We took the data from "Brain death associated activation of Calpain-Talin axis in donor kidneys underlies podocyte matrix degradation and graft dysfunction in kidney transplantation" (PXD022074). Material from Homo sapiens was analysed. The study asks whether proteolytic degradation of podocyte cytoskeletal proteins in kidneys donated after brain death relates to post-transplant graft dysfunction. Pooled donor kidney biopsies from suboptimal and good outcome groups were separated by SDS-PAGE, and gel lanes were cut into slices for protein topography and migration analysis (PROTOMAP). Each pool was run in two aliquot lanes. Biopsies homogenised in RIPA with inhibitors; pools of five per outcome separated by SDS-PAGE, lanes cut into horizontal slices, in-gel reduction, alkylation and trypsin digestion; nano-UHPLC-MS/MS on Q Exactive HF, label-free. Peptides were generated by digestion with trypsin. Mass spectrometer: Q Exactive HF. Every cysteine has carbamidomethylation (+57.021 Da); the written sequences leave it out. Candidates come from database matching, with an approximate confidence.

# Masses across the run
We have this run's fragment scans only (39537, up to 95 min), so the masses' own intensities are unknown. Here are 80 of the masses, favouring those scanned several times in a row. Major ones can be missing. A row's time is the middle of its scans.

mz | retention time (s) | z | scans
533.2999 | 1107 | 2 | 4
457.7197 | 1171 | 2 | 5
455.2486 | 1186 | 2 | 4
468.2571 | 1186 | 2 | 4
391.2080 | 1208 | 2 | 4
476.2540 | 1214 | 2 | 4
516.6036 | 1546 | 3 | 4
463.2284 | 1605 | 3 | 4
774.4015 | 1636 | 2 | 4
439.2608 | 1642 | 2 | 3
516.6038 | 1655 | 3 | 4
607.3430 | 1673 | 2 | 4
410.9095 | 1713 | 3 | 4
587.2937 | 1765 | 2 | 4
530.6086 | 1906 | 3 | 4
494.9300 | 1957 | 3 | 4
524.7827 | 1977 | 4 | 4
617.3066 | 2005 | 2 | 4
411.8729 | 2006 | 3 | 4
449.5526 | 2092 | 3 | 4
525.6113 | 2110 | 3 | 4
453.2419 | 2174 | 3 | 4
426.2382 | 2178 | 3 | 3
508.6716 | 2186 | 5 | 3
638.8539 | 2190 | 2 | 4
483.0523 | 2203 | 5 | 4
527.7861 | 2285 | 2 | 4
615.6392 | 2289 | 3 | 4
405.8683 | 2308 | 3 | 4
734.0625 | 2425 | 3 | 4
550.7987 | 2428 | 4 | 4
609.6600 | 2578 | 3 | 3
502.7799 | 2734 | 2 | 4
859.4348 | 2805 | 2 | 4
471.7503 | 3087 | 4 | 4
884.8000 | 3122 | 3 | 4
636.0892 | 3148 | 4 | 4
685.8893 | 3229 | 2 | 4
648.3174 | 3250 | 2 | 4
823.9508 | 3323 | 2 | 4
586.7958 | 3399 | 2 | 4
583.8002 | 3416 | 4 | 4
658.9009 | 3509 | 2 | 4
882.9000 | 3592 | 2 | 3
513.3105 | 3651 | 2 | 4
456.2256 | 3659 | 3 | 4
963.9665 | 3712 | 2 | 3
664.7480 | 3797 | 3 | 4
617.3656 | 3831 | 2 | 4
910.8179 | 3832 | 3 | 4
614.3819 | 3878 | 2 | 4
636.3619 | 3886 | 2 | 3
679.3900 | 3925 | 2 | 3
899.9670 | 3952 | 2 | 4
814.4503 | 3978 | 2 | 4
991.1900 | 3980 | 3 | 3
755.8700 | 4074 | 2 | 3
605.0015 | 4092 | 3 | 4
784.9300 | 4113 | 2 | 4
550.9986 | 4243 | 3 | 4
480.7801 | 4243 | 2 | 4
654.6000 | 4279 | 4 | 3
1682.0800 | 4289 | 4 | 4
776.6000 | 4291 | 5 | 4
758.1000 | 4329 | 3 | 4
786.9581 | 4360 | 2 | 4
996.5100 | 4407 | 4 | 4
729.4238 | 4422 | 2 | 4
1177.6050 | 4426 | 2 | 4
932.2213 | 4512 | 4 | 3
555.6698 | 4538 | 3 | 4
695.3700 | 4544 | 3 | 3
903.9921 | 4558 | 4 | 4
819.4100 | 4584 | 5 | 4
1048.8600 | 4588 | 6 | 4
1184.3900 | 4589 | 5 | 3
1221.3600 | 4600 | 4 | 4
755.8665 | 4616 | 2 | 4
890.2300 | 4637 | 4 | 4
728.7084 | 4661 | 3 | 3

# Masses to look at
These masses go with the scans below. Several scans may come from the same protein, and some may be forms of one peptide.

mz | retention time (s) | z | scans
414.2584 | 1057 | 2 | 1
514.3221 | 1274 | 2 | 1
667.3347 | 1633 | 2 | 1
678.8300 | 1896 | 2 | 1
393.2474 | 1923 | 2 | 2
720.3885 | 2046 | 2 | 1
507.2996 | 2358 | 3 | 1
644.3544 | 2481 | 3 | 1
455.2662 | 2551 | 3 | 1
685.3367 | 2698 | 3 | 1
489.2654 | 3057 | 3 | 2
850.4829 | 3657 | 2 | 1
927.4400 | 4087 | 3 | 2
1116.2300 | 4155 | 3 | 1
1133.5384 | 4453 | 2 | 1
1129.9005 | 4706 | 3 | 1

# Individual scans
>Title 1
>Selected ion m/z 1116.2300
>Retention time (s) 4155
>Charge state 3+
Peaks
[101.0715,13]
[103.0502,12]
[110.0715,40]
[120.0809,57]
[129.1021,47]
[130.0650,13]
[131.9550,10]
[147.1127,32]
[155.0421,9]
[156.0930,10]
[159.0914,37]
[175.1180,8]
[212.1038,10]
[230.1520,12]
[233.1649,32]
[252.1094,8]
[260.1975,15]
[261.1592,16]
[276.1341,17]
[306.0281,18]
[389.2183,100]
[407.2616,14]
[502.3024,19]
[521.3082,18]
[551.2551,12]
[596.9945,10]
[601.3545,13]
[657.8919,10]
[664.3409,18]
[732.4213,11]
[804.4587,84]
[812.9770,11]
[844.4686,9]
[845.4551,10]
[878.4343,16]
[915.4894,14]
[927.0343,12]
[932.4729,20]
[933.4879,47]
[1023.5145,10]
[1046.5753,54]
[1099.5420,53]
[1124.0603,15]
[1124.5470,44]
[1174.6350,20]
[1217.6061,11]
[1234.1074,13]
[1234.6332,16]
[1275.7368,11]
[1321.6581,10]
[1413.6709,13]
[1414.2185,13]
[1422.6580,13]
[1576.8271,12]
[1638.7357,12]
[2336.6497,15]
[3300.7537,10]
Peptide matches:
1. LFQLMVEHTPDEESIDWTKIEPSVNFLK with an M+1 precursor 0.99
Peak annotations: 147.1127 is y1, 260.1975 is y2, 407.2616 is y3, 521.3082 is y4, 804.4587 is y7, 933.4879 is y8, 1046.5753 is y9, 1275.7368 is y11, 1576.8271 is y13, 845.4551 is y14^2, 1124.0603 is y19^2, 261.1592 is b2, 389.2183 is b3, 502.3024 is b4, 732.4213 is b6, 1099.5420 is b9, 129.1021 is y1-H2O, 915.4894 is y8-H2O, 1234.1074 is y21-H2O^2, 1413.6709 is y24-H2O^2, 1422.6580 is b12-H2O, 1638.7357 is b14-H2O, 233.1649 is a2, 276.1341 is internal FQ, 101.0715 is Imm-Q, 110.0715 is Imm-H, 120.0809 is Imm-F, 159.0914 is Imm-W

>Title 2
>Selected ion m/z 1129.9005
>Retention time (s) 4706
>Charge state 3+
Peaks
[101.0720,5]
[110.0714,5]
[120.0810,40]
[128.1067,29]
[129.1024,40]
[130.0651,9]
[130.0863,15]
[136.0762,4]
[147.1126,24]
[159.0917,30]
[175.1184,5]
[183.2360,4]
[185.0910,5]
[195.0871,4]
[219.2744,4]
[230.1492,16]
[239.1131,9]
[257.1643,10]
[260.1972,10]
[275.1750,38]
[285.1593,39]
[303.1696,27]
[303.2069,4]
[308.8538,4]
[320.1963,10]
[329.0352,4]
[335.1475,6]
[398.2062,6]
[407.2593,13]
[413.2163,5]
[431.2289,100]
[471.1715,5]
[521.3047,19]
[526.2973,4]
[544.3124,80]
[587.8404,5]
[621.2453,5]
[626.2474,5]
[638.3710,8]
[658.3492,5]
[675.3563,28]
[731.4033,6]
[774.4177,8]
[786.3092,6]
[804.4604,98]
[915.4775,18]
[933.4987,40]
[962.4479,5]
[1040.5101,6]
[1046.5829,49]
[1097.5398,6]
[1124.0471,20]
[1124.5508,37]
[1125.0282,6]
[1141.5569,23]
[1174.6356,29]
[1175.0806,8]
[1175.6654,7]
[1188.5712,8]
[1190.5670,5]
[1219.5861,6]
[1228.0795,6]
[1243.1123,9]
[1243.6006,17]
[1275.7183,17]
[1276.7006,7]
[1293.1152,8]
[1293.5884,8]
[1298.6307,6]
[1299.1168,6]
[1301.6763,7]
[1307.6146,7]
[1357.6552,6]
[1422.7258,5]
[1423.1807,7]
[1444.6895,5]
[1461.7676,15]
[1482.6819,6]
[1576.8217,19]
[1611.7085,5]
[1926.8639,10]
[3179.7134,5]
Peptide matches:
1. (+42.01)-LFQLMVEHTPDEESIDWTKIEPSVNFLK 0.70
Peak annotations: 147.1126 is y1, 260.1972 is y2, 407.2593 is y3, 521.3047 is y4, 804.4604 is y7, 933.4987 is y8, 1046.5829 is y9, 587.8404 is y10^2, 1275.7183 is y11, 638.3710 is y11^2, 731.4033 is y12^2, 1576.8217 is y13, 1124.0471 is y19^2, 1243.1123 is y21^2, 1307.6146 is y22^2, 303.1696 is b2, 431.2289 is b3, 544.3124 is b4, 675.3563 is b5, 774.4177 is b6, 1040.5101 is b8, 1141.5569 is b9, 1482.6819 is b12, 1611.7085 is b13, 1926.8639 is b16, 1228.0795 is b20^2, 129.1024 is y1-H2O, 130.0863 is y1-NH3, 915.4775 is y8-H2O, 1298.6307 is y22-H2O^2, 1299.1168 is y22-NH3^2, 285.1593 is b2-H2O, 413.2163 is b3-H2O, 526.2973 is b4-H2O, 1124.5508 is b9-NH3, 1219.5861 is b20-NH3^2, 128.1067 is a1, 275.1750 is a2, 185.0910 is internal PS, 230.1492 is internal TK, 239.1131 is internal HT, 471.1715 is internal PDEE, 658.3492 is internal PSVNFL, 110.0714 is Imm-H, 120.0810 is Imm-F, 159.0917 is Imm-W

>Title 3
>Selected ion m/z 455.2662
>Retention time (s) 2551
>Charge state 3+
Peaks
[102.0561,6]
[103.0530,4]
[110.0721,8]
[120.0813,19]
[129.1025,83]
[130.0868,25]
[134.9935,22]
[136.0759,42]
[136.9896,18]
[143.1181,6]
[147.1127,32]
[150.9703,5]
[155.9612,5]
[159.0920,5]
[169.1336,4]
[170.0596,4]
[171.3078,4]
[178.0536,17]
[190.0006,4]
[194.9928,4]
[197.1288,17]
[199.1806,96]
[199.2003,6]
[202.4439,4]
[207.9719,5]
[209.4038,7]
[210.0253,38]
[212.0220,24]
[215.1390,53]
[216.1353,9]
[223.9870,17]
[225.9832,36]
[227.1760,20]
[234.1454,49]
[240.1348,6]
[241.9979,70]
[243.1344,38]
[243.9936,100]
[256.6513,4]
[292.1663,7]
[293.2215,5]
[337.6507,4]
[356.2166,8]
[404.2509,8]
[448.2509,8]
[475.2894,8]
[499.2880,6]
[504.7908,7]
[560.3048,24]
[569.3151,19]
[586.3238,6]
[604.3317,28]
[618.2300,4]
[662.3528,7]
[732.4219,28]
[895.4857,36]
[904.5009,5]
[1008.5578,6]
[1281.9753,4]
Peptide matches:
1. LIELYKEAGISK 0.99
Peak annotations: 147.1127 is y1, 234.1454 is y2, 404.2509 is y4, 475.2894 is y5, 604.3317 is y6, 732.4219 is y7, 895.4857 is y8, 448.2509 is y8^2, 504.7908 is y9^2, 569.3151 is y10^2, 227.1760 is b2, 356.2166 is b3, 129.1025 is y1-H2O, 130.0868 is y1-NH3, 216.1353 is y2-H2O, 586.3238 is y6-H2O, 560.3048 is y10-H2O^2, 199.1806 is a2, 215.1390 is internal IE-CO, 243.1344 is internal IE, 292.1663 is internal YK, 102.0561 is Imm-E, 136.0759 is Imm-Y

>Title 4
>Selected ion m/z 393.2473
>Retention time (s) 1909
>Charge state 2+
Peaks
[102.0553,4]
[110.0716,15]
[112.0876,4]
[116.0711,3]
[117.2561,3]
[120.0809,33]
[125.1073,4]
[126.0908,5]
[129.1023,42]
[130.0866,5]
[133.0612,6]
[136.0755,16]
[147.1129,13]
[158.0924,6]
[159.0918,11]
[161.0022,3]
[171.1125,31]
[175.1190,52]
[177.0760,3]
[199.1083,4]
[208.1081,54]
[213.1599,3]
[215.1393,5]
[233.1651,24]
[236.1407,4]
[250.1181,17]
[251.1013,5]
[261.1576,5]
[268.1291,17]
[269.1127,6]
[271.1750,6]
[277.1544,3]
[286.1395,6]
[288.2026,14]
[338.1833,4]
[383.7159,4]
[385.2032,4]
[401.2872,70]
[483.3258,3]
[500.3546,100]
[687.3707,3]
Peptide matches:
1. PTSVLLR 0.75
Peak annotations: 175.1190 is y1, 288.2026 is y2, 401.2872 is y3, 500.3546 is y4, 199.1083 is b2, 286.1395 is b3, 385.2032 is b4, 158.0924 is y1-NH3, 271.1750 is y2-NH3, 483.3258 is y4-NH3, 268.1291 is b3-H2O, 171.1125 is a2, 213.1599 is internal VL, 112.0876 is Imm-R-NH3

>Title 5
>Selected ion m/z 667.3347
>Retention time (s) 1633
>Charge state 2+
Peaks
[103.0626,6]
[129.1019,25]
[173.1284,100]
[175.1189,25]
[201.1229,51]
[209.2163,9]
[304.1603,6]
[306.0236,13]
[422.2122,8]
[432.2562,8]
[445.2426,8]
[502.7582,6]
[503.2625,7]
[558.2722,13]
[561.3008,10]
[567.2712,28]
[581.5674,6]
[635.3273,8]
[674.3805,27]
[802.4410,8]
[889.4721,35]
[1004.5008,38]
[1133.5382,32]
Peptide matches:
1. SLEDSQIEKER 0.99
Peak annotations: 175.1189 is y1, 304.1603 is y2, 432.2562 is y3, 561.3008 is y4, 674.3805 is y5, 802.4410 is y6, 889.4721 is y7, 445.2426 is y7^2, 1004.5008 is y8, 502.7582 is y8^2, 1133.5382 is y9, 567.2712 is y9^2, 201.1229 is b2, 558.2722 is y9-H2O^2, 173.1284 is a2, 503.2625 is y8^2+i

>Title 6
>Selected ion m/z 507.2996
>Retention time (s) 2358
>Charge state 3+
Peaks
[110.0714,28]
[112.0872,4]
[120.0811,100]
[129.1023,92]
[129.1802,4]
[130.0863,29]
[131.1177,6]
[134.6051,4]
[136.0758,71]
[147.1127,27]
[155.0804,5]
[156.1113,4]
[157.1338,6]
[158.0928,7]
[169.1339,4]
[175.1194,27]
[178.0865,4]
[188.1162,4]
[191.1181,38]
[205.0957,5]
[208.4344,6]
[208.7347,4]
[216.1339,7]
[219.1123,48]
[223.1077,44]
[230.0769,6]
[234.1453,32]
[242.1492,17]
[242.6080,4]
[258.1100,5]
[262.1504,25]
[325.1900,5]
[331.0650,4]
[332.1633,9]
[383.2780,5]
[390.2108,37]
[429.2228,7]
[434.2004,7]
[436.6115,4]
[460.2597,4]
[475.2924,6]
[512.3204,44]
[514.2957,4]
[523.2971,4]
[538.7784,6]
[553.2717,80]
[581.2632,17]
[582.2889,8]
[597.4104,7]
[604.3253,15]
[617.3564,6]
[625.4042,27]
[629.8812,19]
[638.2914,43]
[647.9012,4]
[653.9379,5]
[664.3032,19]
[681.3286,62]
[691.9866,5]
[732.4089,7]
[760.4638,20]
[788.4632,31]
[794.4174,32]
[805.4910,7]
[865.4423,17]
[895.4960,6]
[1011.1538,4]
Against scan 3, this peptide measures about 156.10 Da heavier. Recurring here: scan 3's y1, y2, y5, y6 and y8. Moved by the same mass: scan 3's b2 to 383.2780 (b3 here), b3 to 512.3204 (b4 here).
Peptide matches:
1. RLIELYKEAGISK 0.99
Peak annotations: 147.1127 is y1, 234.1453 is y2, 475.2924 is y5, 604.3253 is y6, 895.4960 is y8, 383.2780 is b3, 512.3204 is b4, 625.4042 is b5, 788.4632 is b6, 523.2971 is b8^2, 129.1023 is y1-H2O, 130.0863 is y1-NH3, 216.1339 is y2-H2O, 514.2957 is b8-H2O^2, 597.4104 is a5, 242.1492 is internal AGI, 258.1100 is internal EAG, 112.0872 is Imm-R-NH3, 136.0758 is Imm-Y
Probably co-isolated: FAIQYGTGR, 2+, precursor 506.76. Ions: 175.1194 is y1, 219.1123 is b2, 390.2108 is y4, 460.2597 is b4, 553.2717 is y5, 681.3286 is y6, 794.4174 is y7

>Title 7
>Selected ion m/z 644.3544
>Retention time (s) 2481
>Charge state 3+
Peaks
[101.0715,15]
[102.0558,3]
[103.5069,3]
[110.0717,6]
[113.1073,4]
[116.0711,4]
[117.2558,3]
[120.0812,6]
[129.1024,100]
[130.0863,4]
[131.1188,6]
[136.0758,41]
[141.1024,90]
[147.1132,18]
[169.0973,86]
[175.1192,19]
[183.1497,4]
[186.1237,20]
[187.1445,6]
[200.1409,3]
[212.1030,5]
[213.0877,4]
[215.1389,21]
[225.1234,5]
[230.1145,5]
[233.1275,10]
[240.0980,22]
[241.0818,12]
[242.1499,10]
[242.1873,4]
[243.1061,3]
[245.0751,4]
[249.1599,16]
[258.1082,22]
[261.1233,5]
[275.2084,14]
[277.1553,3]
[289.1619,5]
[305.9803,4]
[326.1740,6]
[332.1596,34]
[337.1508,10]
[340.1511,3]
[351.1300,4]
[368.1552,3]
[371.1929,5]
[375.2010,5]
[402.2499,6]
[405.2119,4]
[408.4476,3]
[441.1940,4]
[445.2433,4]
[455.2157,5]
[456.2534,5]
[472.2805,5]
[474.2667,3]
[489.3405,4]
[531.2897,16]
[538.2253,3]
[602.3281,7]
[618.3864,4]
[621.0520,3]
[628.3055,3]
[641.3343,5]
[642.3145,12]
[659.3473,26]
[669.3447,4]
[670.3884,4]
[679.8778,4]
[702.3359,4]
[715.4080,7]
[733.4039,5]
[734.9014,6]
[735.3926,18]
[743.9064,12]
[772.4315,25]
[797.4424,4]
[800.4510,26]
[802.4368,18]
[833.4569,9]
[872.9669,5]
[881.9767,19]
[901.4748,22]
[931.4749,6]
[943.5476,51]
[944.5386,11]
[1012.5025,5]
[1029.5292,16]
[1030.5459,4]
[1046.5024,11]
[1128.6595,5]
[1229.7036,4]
Peptide matches:
1. (+26.02)-AAYLQETGKPLDETLKK 0.80
Peak annotations: 147.1132 is y1, 275.2084 is y2, 489.3405 is y4, 618.3864 is y5, 733.4039 is y6, 943.5476 is y8, 472.2805 is y8^2, 1128.6595 is y10, 1229.7036 is y11, 679.8778 is y12^2, 743.9064 is y13^2, 800.4510 is y14^2, 881.9767 is y15^2, 169.0973 is b2, 332.1596 is b3, 445.2433 is b4, 702.3359 is b6, 129.1024 is y1-H2O, 130.0863 is y1-NH3, 715.4080 is y6-H2O, 734.9014 is y13-H2O^2, 735.3926 is y13-NH3^2, 872.9669 is y15-H2O^2, 141.1024 is a2, 186.1237 is internal GK, 187.1445 is internal TL-CO, 215.1389 is internal TL, 230.1145 is internal QE-CO, 240.0980 is internal QE-H2O, 242.1499 is internal LQ, 242.1873 is internal LK, 245.0751 is internal DE, 249.1599 is internal YL-CO, 258.1082 is internal QE, 277.1553 is internal YL, 371.1929 is internal LQE, 405.2119 is internal YLQ, 455.2157 is internal PLDE, 669.3447 is internal PLDETL, 101.0715 is Imm-Q, 102.0558 is Imm-E, 136.0758 is Imm-Y

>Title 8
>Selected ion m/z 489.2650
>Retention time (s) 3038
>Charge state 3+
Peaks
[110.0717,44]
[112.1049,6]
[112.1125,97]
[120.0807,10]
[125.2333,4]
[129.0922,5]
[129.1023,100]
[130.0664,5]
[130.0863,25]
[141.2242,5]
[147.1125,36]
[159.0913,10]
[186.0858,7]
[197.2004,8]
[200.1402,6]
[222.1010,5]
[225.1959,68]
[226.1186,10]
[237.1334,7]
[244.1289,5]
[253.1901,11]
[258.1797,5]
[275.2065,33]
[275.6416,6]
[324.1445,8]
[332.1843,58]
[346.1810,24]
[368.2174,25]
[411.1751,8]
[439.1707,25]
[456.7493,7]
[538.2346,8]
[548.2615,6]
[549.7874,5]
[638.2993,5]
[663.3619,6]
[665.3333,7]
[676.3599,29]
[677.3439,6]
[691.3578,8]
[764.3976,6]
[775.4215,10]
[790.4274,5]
Peptide matches:
1. (+26.02)-ILDWHVANTDKK 0.85
Peak annotations: 147.1125 is y1, 275.2065 is y2, 676.3599 is y6, 775.4215 is y7, 456.7493 is y8^2, 549.7874 is y9^2, 253.1901 is b2, 368.2174 is b3, 691.3578 is b5, 346.1810 is b5^2, 790.4274 is b6, 129.1023 is y1-H2O, 130.0863 is y1-NH3, 258.1797 is y2-NH3, 112.1125 is a1, 225.1959 is a2, 663.3619 is a5, 186.0858 is internal AN, 237.1334 is internal HV, 244.1289 is internal DK, 324.1445 is internal WH, 439.1707 is internal DWH, 110.0717 is Imm-H, 159.0913 is Imm-W

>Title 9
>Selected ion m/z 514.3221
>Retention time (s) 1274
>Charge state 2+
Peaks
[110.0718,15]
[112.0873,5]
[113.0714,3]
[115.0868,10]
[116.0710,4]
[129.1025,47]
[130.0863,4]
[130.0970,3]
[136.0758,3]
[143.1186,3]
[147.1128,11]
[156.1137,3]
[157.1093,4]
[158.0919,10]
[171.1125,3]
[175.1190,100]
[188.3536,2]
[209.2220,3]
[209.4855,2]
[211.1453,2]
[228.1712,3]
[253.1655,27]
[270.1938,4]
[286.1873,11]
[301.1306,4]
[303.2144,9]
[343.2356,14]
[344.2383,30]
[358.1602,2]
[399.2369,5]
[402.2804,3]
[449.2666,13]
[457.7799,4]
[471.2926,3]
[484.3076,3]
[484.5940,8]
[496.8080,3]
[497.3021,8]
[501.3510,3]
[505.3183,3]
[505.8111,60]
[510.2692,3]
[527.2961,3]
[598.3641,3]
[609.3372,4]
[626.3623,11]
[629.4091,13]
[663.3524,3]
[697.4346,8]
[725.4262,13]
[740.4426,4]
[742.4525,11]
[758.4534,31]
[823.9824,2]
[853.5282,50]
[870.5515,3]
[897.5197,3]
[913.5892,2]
Peptide matches:
1. LREQVVKR 0.99
Peak annotations: 175.1190 is y1, 303.2144 is y2, 402.2804 is y3, 501.3510 is y4, 629.4091 is y5, 758.4534 is y6, 457.7799 is y7^2, 270.1938 is b2, 399.2369 is b3, 527.2961 is b4, 626.3623 is b5, 725.4262 is b6, 853.5282 is b7, 157.1093 is y1-H2O, 158.0919 is y1-NH3, 286.1873 is y2-NH3, 740.4426 is y6-H2O, 897.5197 is y7-NH3, 449.2666 is y7-NH3^2, 253.1655 is b2-NH3, 510.2692 is b4-NH3, 609.3372 is b5-NH3, 598.3641 is a5, 697.4346 is a6, 505.3183 is prec-H2O^2, 505.8111 is prec-NH3^2, 228.1712 is internal VK, 112.0873 is Imm-R-NH3

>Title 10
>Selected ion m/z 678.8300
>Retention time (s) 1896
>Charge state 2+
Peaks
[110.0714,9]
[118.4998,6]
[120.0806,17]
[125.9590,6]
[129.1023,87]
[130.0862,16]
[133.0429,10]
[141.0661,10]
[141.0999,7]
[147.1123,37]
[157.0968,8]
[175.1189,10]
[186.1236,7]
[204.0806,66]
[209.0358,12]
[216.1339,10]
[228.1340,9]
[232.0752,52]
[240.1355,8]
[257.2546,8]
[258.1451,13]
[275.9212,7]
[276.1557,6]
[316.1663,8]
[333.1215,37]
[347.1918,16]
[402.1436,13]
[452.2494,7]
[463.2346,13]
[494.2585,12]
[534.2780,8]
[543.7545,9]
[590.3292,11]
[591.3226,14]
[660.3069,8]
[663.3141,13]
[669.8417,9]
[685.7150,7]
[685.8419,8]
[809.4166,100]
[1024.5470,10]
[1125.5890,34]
Peptide matches:
1. CATSKPAFFAEK 0.90
Peak annotations: 147.1123 is y1, 276.1557 is y2, 347.1918 is y3, 494.2585 is y4, 809.4166 is y7, 1024.5470 is y9, 1125.5890 is y10, 232.0752 is b2, 333.1215 is b3, 129.1023 is y1-H2O, 130.0862 is y1-NH3, 258.1451 is y2-H2O, 402.1436 is b4-H2O, 133.0429 is a1, 204.0806 is a2, 216.1339 is internal SK, 316.1663 is internal PAF, 463.2346 is internal PAFF, 663.3141 is internal PAFFAE, 120.0806 is Imm-F

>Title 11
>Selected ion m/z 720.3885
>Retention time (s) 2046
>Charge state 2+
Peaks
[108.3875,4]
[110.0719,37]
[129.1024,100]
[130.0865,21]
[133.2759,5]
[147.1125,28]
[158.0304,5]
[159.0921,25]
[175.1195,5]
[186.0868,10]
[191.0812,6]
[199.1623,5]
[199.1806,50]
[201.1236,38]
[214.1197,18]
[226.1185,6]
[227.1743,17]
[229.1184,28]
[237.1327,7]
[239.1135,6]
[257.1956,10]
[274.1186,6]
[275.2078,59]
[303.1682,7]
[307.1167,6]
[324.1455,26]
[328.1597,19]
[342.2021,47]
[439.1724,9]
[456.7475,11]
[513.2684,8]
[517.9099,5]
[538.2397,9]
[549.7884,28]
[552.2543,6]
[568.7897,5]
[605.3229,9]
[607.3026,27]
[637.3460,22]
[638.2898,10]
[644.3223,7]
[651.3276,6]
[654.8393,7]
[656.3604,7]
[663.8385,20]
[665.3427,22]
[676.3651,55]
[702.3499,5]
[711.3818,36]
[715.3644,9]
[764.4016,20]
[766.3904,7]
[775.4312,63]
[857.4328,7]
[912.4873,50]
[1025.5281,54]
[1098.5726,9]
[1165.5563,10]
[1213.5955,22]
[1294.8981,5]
Compared with scan 8, the neutral mass is about 26.01 Da lighter. Recurring here: that scan's y1, y2, y6, y7, y8^2 and y9^2. Shifted by that mass: scan 8's b2 to 227.1743, b3 to 342.2021, b5 to 665.3427, b6 to 764.4016.
Peptide matches:
1. ILDWHVANTDKK 0.99
Peak annotations: 147.1125 is y1, 275.2078 is y2, 605.3229 is y5, 676.3651 is y6, 775.4312 is y7, 912.4873 is y8, 456.7475 is y8^2, 1098.5726 is y9, 549.7884 is y9^2, 1213.5955 is y10, 607.3026 is y10^2, 663.8385 is y11^2, 227.1743 is b2, 342.2021 is b3, 665.3427 is b5, 764.4016 is b6, 1165.5563 is b10, 129.1024 is y1-H2O, 130.0865 is y1-NH3, 257.1956 is y2-H2O, 654.8393 is y11-H2O^2, 199.1806 is a2, 637.3460 is a5, 711.3818 is prec-H2O^2, 186.0868 is internal AN, 237.1327 is internal HV, 324.1455 is internal WH, 439.1724 is internal DWH, 538.2397 is internal DWHV, 552.2543 is internal LDWH, 110.0719 is Imm-H, 159.0921 is Imm-W
Probably co-isolated: DLGQPAAAAGHFQR, 2+, precursor 719.86. Ions: 175.1195 is y1, 229.1184 is b2, 644.3223 is y5, 715.3644 is y6, 857.4328 is y8, 1025.5281 is y10

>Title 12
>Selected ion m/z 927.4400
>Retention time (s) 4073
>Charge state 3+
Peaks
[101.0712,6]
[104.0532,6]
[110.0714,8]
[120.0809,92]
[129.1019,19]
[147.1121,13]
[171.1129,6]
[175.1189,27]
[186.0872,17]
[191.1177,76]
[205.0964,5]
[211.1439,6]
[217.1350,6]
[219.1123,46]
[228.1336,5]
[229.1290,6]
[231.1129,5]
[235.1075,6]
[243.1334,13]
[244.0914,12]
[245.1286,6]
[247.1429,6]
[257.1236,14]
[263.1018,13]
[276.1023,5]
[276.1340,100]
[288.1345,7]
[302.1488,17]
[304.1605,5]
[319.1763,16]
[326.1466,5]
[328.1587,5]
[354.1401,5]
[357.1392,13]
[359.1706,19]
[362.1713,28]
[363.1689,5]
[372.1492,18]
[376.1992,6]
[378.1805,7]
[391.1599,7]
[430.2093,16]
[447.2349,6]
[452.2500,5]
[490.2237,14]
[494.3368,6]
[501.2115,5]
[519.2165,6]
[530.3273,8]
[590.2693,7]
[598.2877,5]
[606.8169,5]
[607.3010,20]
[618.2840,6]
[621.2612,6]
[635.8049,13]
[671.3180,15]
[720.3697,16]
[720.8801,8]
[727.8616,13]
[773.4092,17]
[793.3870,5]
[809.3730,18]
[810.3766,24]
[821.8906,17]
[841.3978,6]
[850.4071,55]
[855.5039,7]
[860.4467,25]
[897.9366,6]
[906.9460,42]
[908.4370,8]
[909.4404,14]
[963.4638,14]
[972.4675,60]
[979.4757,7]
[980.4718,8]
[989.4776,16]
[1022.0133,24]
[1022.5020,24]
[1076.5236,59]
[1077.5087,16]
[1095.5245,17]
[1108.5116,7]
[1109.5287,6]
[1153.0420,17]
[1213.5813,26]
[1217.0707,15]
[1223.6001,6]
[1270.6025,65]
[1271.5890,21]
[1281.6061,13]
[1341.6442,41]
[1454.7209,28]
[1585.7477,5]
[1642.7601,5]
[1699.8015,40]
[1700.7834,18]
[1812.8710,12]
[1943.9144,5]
Peptide matches: none found

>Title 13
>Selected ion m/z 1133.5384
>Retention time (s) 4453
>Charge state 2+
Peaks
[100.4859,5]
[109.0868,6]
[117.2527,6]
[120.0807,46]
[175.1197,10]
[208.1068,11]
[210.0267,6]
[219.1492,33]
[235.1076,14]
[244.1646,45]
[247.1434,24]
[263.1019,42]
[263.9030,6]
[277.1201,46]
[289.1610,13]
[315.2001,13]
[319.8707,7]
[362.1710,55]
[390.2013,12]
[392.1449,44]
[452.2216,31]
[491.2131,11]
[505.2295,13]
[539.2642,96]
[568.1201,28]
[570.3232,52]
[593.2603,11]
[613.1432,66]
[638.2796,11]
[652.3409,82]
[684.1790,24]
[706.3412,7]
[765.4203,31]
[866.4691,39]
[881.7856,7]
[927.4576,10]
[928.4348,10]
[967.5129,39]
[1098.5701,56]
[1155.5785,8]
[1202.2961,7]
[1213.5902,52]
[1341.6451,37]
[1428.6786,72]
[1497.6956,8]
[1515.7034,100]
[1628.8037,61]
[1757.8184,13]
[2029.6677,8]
Peptide matches:
1. VFDFELSSQDMTTLLSYNR 0.99
Peak annotations: 175.1197 is y1, 289.1610 is y2, 452.2216 is y3, 539.2642 is y4, 652.3409 is y5, 765.4203 is y6, 866.4691 is y7, 967.5129 is y8, 1098.5701 is y9, 1213.5902 is y10, 1341.6451 is y11, 1428.6786 is y12, 1515.7034 is y13, 1628.8037 is y14, 1757.8184 is y15, 247.1434 is b2, 362.1710 is b3, 638.2796 is b5, 706.3412 is y12-NH3^2, 1497.6956 is y13-H2O, 219.1492 is a2, 235.1076 is internal FD-CO, 263.1019 is internal FD, 277.1201 is internal FE, 390.2013 is internal FEL, 392.1449 is internal DFE, 505.2295 is internal DFEL, 120.0807 is Imm-F

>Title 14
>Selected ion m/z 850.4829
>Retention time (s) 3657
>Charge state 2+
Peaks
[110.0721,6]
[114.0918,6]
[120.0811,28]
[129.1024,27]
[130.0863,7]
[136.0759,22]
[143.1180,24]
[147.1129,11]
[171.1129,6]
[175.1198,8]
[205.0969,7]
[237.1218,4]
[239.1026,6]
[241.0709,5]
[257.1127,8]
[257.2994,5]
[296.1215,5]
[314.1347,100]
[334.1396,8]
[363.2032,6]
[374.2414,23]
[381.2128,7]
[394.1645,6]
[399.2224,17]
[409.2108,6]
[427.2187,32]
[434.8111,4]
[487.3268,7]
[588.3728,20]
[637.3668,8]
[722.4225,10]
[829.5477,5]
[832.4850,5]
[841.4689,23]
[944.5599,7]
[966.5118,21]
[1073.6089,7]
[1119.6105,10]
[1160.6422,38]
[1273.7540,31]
Peptide matches:
1. (+42.01)-VDGILSEDKLTIGGIK 0.80
Peak annotations: 147.1129 is y1, 374.2414 is y4, 487.3268 is y5, 588.3728 is y6, 829.5477 is y8, 944.5599 is y9, 1073.6089 is y10, 1160.6422 is y11, 1273.7540 is y12, 637.3668 is y12^2, 722.4225 is y14^2, 257.1127 is b2, 314.1347 is b3, 427.2187 is b4, 129.1024 is y1-H2O, 130.0863 is y1-NH3, 239.1026 is b2-H2O, 296.1215 is b3-H2O, 409.2108 is b4-H2O, 114.0918 is a1, 399.2224 is a4, 841.4689 is prec-H2O^2, 143.1180 is internal GI-CO, 171.1129 is internal GI

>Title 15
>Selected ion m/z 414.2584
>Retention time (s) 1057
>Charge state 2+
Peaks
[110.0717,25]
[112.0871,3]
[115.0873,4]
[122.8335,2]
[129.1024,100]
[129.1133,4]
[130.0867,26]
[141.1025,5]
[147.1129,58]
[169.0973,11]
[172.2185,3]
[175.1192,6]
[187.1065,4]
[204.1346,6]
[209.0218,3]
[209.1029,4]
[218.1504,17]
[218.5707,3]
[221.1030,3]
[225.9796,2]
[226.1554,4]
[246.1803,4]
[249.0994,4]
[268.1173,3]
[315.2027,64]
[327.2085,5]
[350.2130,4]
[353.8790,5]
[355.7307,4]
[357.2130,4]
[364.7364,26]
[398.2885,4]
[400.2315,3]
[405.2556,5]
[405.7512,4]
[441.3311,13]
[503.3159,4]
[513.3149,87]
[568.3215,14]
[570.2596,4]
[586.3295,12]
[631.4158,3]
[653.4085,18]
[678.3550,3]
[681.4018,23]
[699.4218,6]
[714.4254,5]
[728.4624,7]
Peptide matches:
1. IKRDPAK 0.99
Peak annotations: 147.1129 is y1, 218.1504 is y2, 315.2027 is y3, 586.3295 is y5, 714.4254 is y6, 398.2885 is b3, 513.3149 is b4, 681.4018 is b6, 129.1024 is y1-H2O, 130.0867 is y1-NH3, 568.3215 is y5-H2O, 653.4085 is a6, 405.2556 is prec-H2O^2, 141.1025 is internal PA-CO, 169.0973 is internal PA, 400.2315 is internal KRD, 112.0871 is Imm-R-NH3, 129.1133 is Imm-R

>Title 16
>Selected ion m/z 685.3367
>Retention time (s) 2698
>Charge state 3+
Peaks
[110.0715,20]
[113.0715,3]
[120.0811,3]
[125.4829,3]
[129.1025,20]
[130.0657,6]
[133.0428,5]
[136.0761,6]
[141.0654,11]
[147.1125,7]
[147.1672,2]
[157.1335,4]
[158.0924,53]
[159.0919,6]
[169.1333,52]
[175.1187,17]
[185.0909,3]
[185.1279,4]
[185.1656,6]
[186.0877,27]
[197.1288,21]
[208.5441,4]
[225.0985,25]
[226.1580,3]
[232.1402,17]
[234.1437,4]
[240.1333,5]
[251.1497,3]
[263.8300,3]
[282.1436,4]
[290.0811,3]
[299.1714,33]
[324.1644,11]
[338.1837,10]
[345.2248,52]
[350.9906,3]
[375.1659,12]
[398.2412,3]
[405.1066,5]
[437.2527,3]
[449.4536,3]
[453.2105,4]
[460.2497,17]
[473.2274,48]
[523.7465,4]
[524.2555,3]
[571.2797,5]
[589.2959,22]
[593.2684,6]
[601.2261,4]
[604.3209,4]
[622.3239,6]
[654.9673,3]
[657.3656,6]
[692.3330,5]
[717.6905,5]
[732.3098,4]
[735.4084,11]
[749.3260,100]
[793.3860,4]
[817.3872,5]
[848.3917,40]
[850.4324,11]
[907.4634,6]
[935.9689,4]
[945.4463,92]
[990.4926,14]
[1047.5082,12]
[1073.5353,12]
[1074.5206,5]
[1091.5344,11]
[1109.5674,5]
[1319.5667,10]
Peptide matches:
1. NALVSHLDGTTPVCEDIGR 0.99
Peak annotations: 175.1187 is y1, 232.1402 is y2, 345.2248 is y3, 460.2497 is y4, 589.2959 is y5, 749.3260 is y6, 375.1659 is y6^2, 848.3917 is y7, 945.4463 is y8, 473.2274 is y8^2, 523.7465 is y9^2, 186.0877 is b2, 299.1714 is b3, 398.2412 is b4, 622.3239 is b6, 735.4084 is b7, 850.4324 is b8, 907.4634 is b9, 1109.5674 is b11, 571.2797 is y5-H2O, 282.1436 is b3-NH3, 604.3209 is b6-H2O, 990.4926 is b10-H2O, 1091.5344 is b11-H2O, 158.0924 is a2, 157.1335 is internal AL-CO, 169.1333 is internal PV-CO, 185.1279 is internal AL, 197.1288 is internal PV, 225.0985 is internal SH, 251.1497 is internal HL, 290.0811 is internal CE, 324.1644 is internal VSH, 338.1837 is internal SHL, 405.1066 is internal CED, 437.2527 is internal LVSH, 453.2105 is internal SHLD, 601.2261 is internal PVCED, 110.0715 is Imm-H, 133.0428 is Imm-C(cam)

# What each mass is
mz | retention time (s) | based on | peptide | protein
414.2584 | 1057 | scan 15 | IKRDPAK | PYGB
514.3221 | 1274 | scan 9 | LREQVVKR | AKR1B1
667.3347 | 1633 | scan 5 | SLEDSQIEKER | UQCRC1
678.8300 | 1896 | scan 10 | CATSKPAFFAEK | ANXA1
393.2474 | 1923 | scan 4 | PTSVLLR (uncertain) | -
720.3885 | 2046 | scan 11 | ILDWHVANTDKK | TALDO1
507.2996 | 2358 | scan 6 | RLIELYKEAGISK | TALDO1
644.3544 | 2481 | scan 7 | (+26.02)-AAYLQETGKPLDETLKK (uncertain) | ANXA1, if the peptide is right
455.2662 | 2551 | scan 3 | LIELYKEAGISK | TALDO1
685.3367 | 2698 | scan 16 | NALVSHLDGTTPVCEDIGR | UQCRC1
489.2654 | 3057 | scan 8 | (+26.02)-ILDWHVANTDKK | TALDO1
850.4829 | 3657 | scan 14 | (+42.01)-VDGILSEDKLTIGGIK (uncertain) | NAPSA, if the peptide is right
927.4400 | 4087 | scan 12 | not assigned | -
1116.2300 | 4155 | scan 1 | LFQLMVEHTPDEESIDWTKIEPSVNFLK with an M+1 precursor | LMAN2
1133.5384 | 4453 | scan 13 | VFDFELSSQDMTTLLSYNR | AKR1B1
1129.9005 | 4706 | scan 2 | (+42.01)-LFQLMVEHTPDEESIDWTKIEPSVNFLK (uncertain) | LMAN2, if the peptide is right

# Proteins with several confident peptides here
- Scans 3, 6, 8 and 11: 3 peptides of Transaldolase (TALDO1, P37837). These scans cover residues 124-136 and 193-204 of its 337 residues.
- Scans 5 and 16: 2 peptides of Cytochrome b-c1 complex subunit 1, mitochondrial (UQCRC1, P31930). These scans cover residues 155-165 and 397-415 of its 480 residues.
- Scans 9 and 13: 2 peptides of Aldo-keto reductase family 1 member B1 (AKR1B1, P15121). These scans cover residues 63-70 and 276-294 of its 316 residues.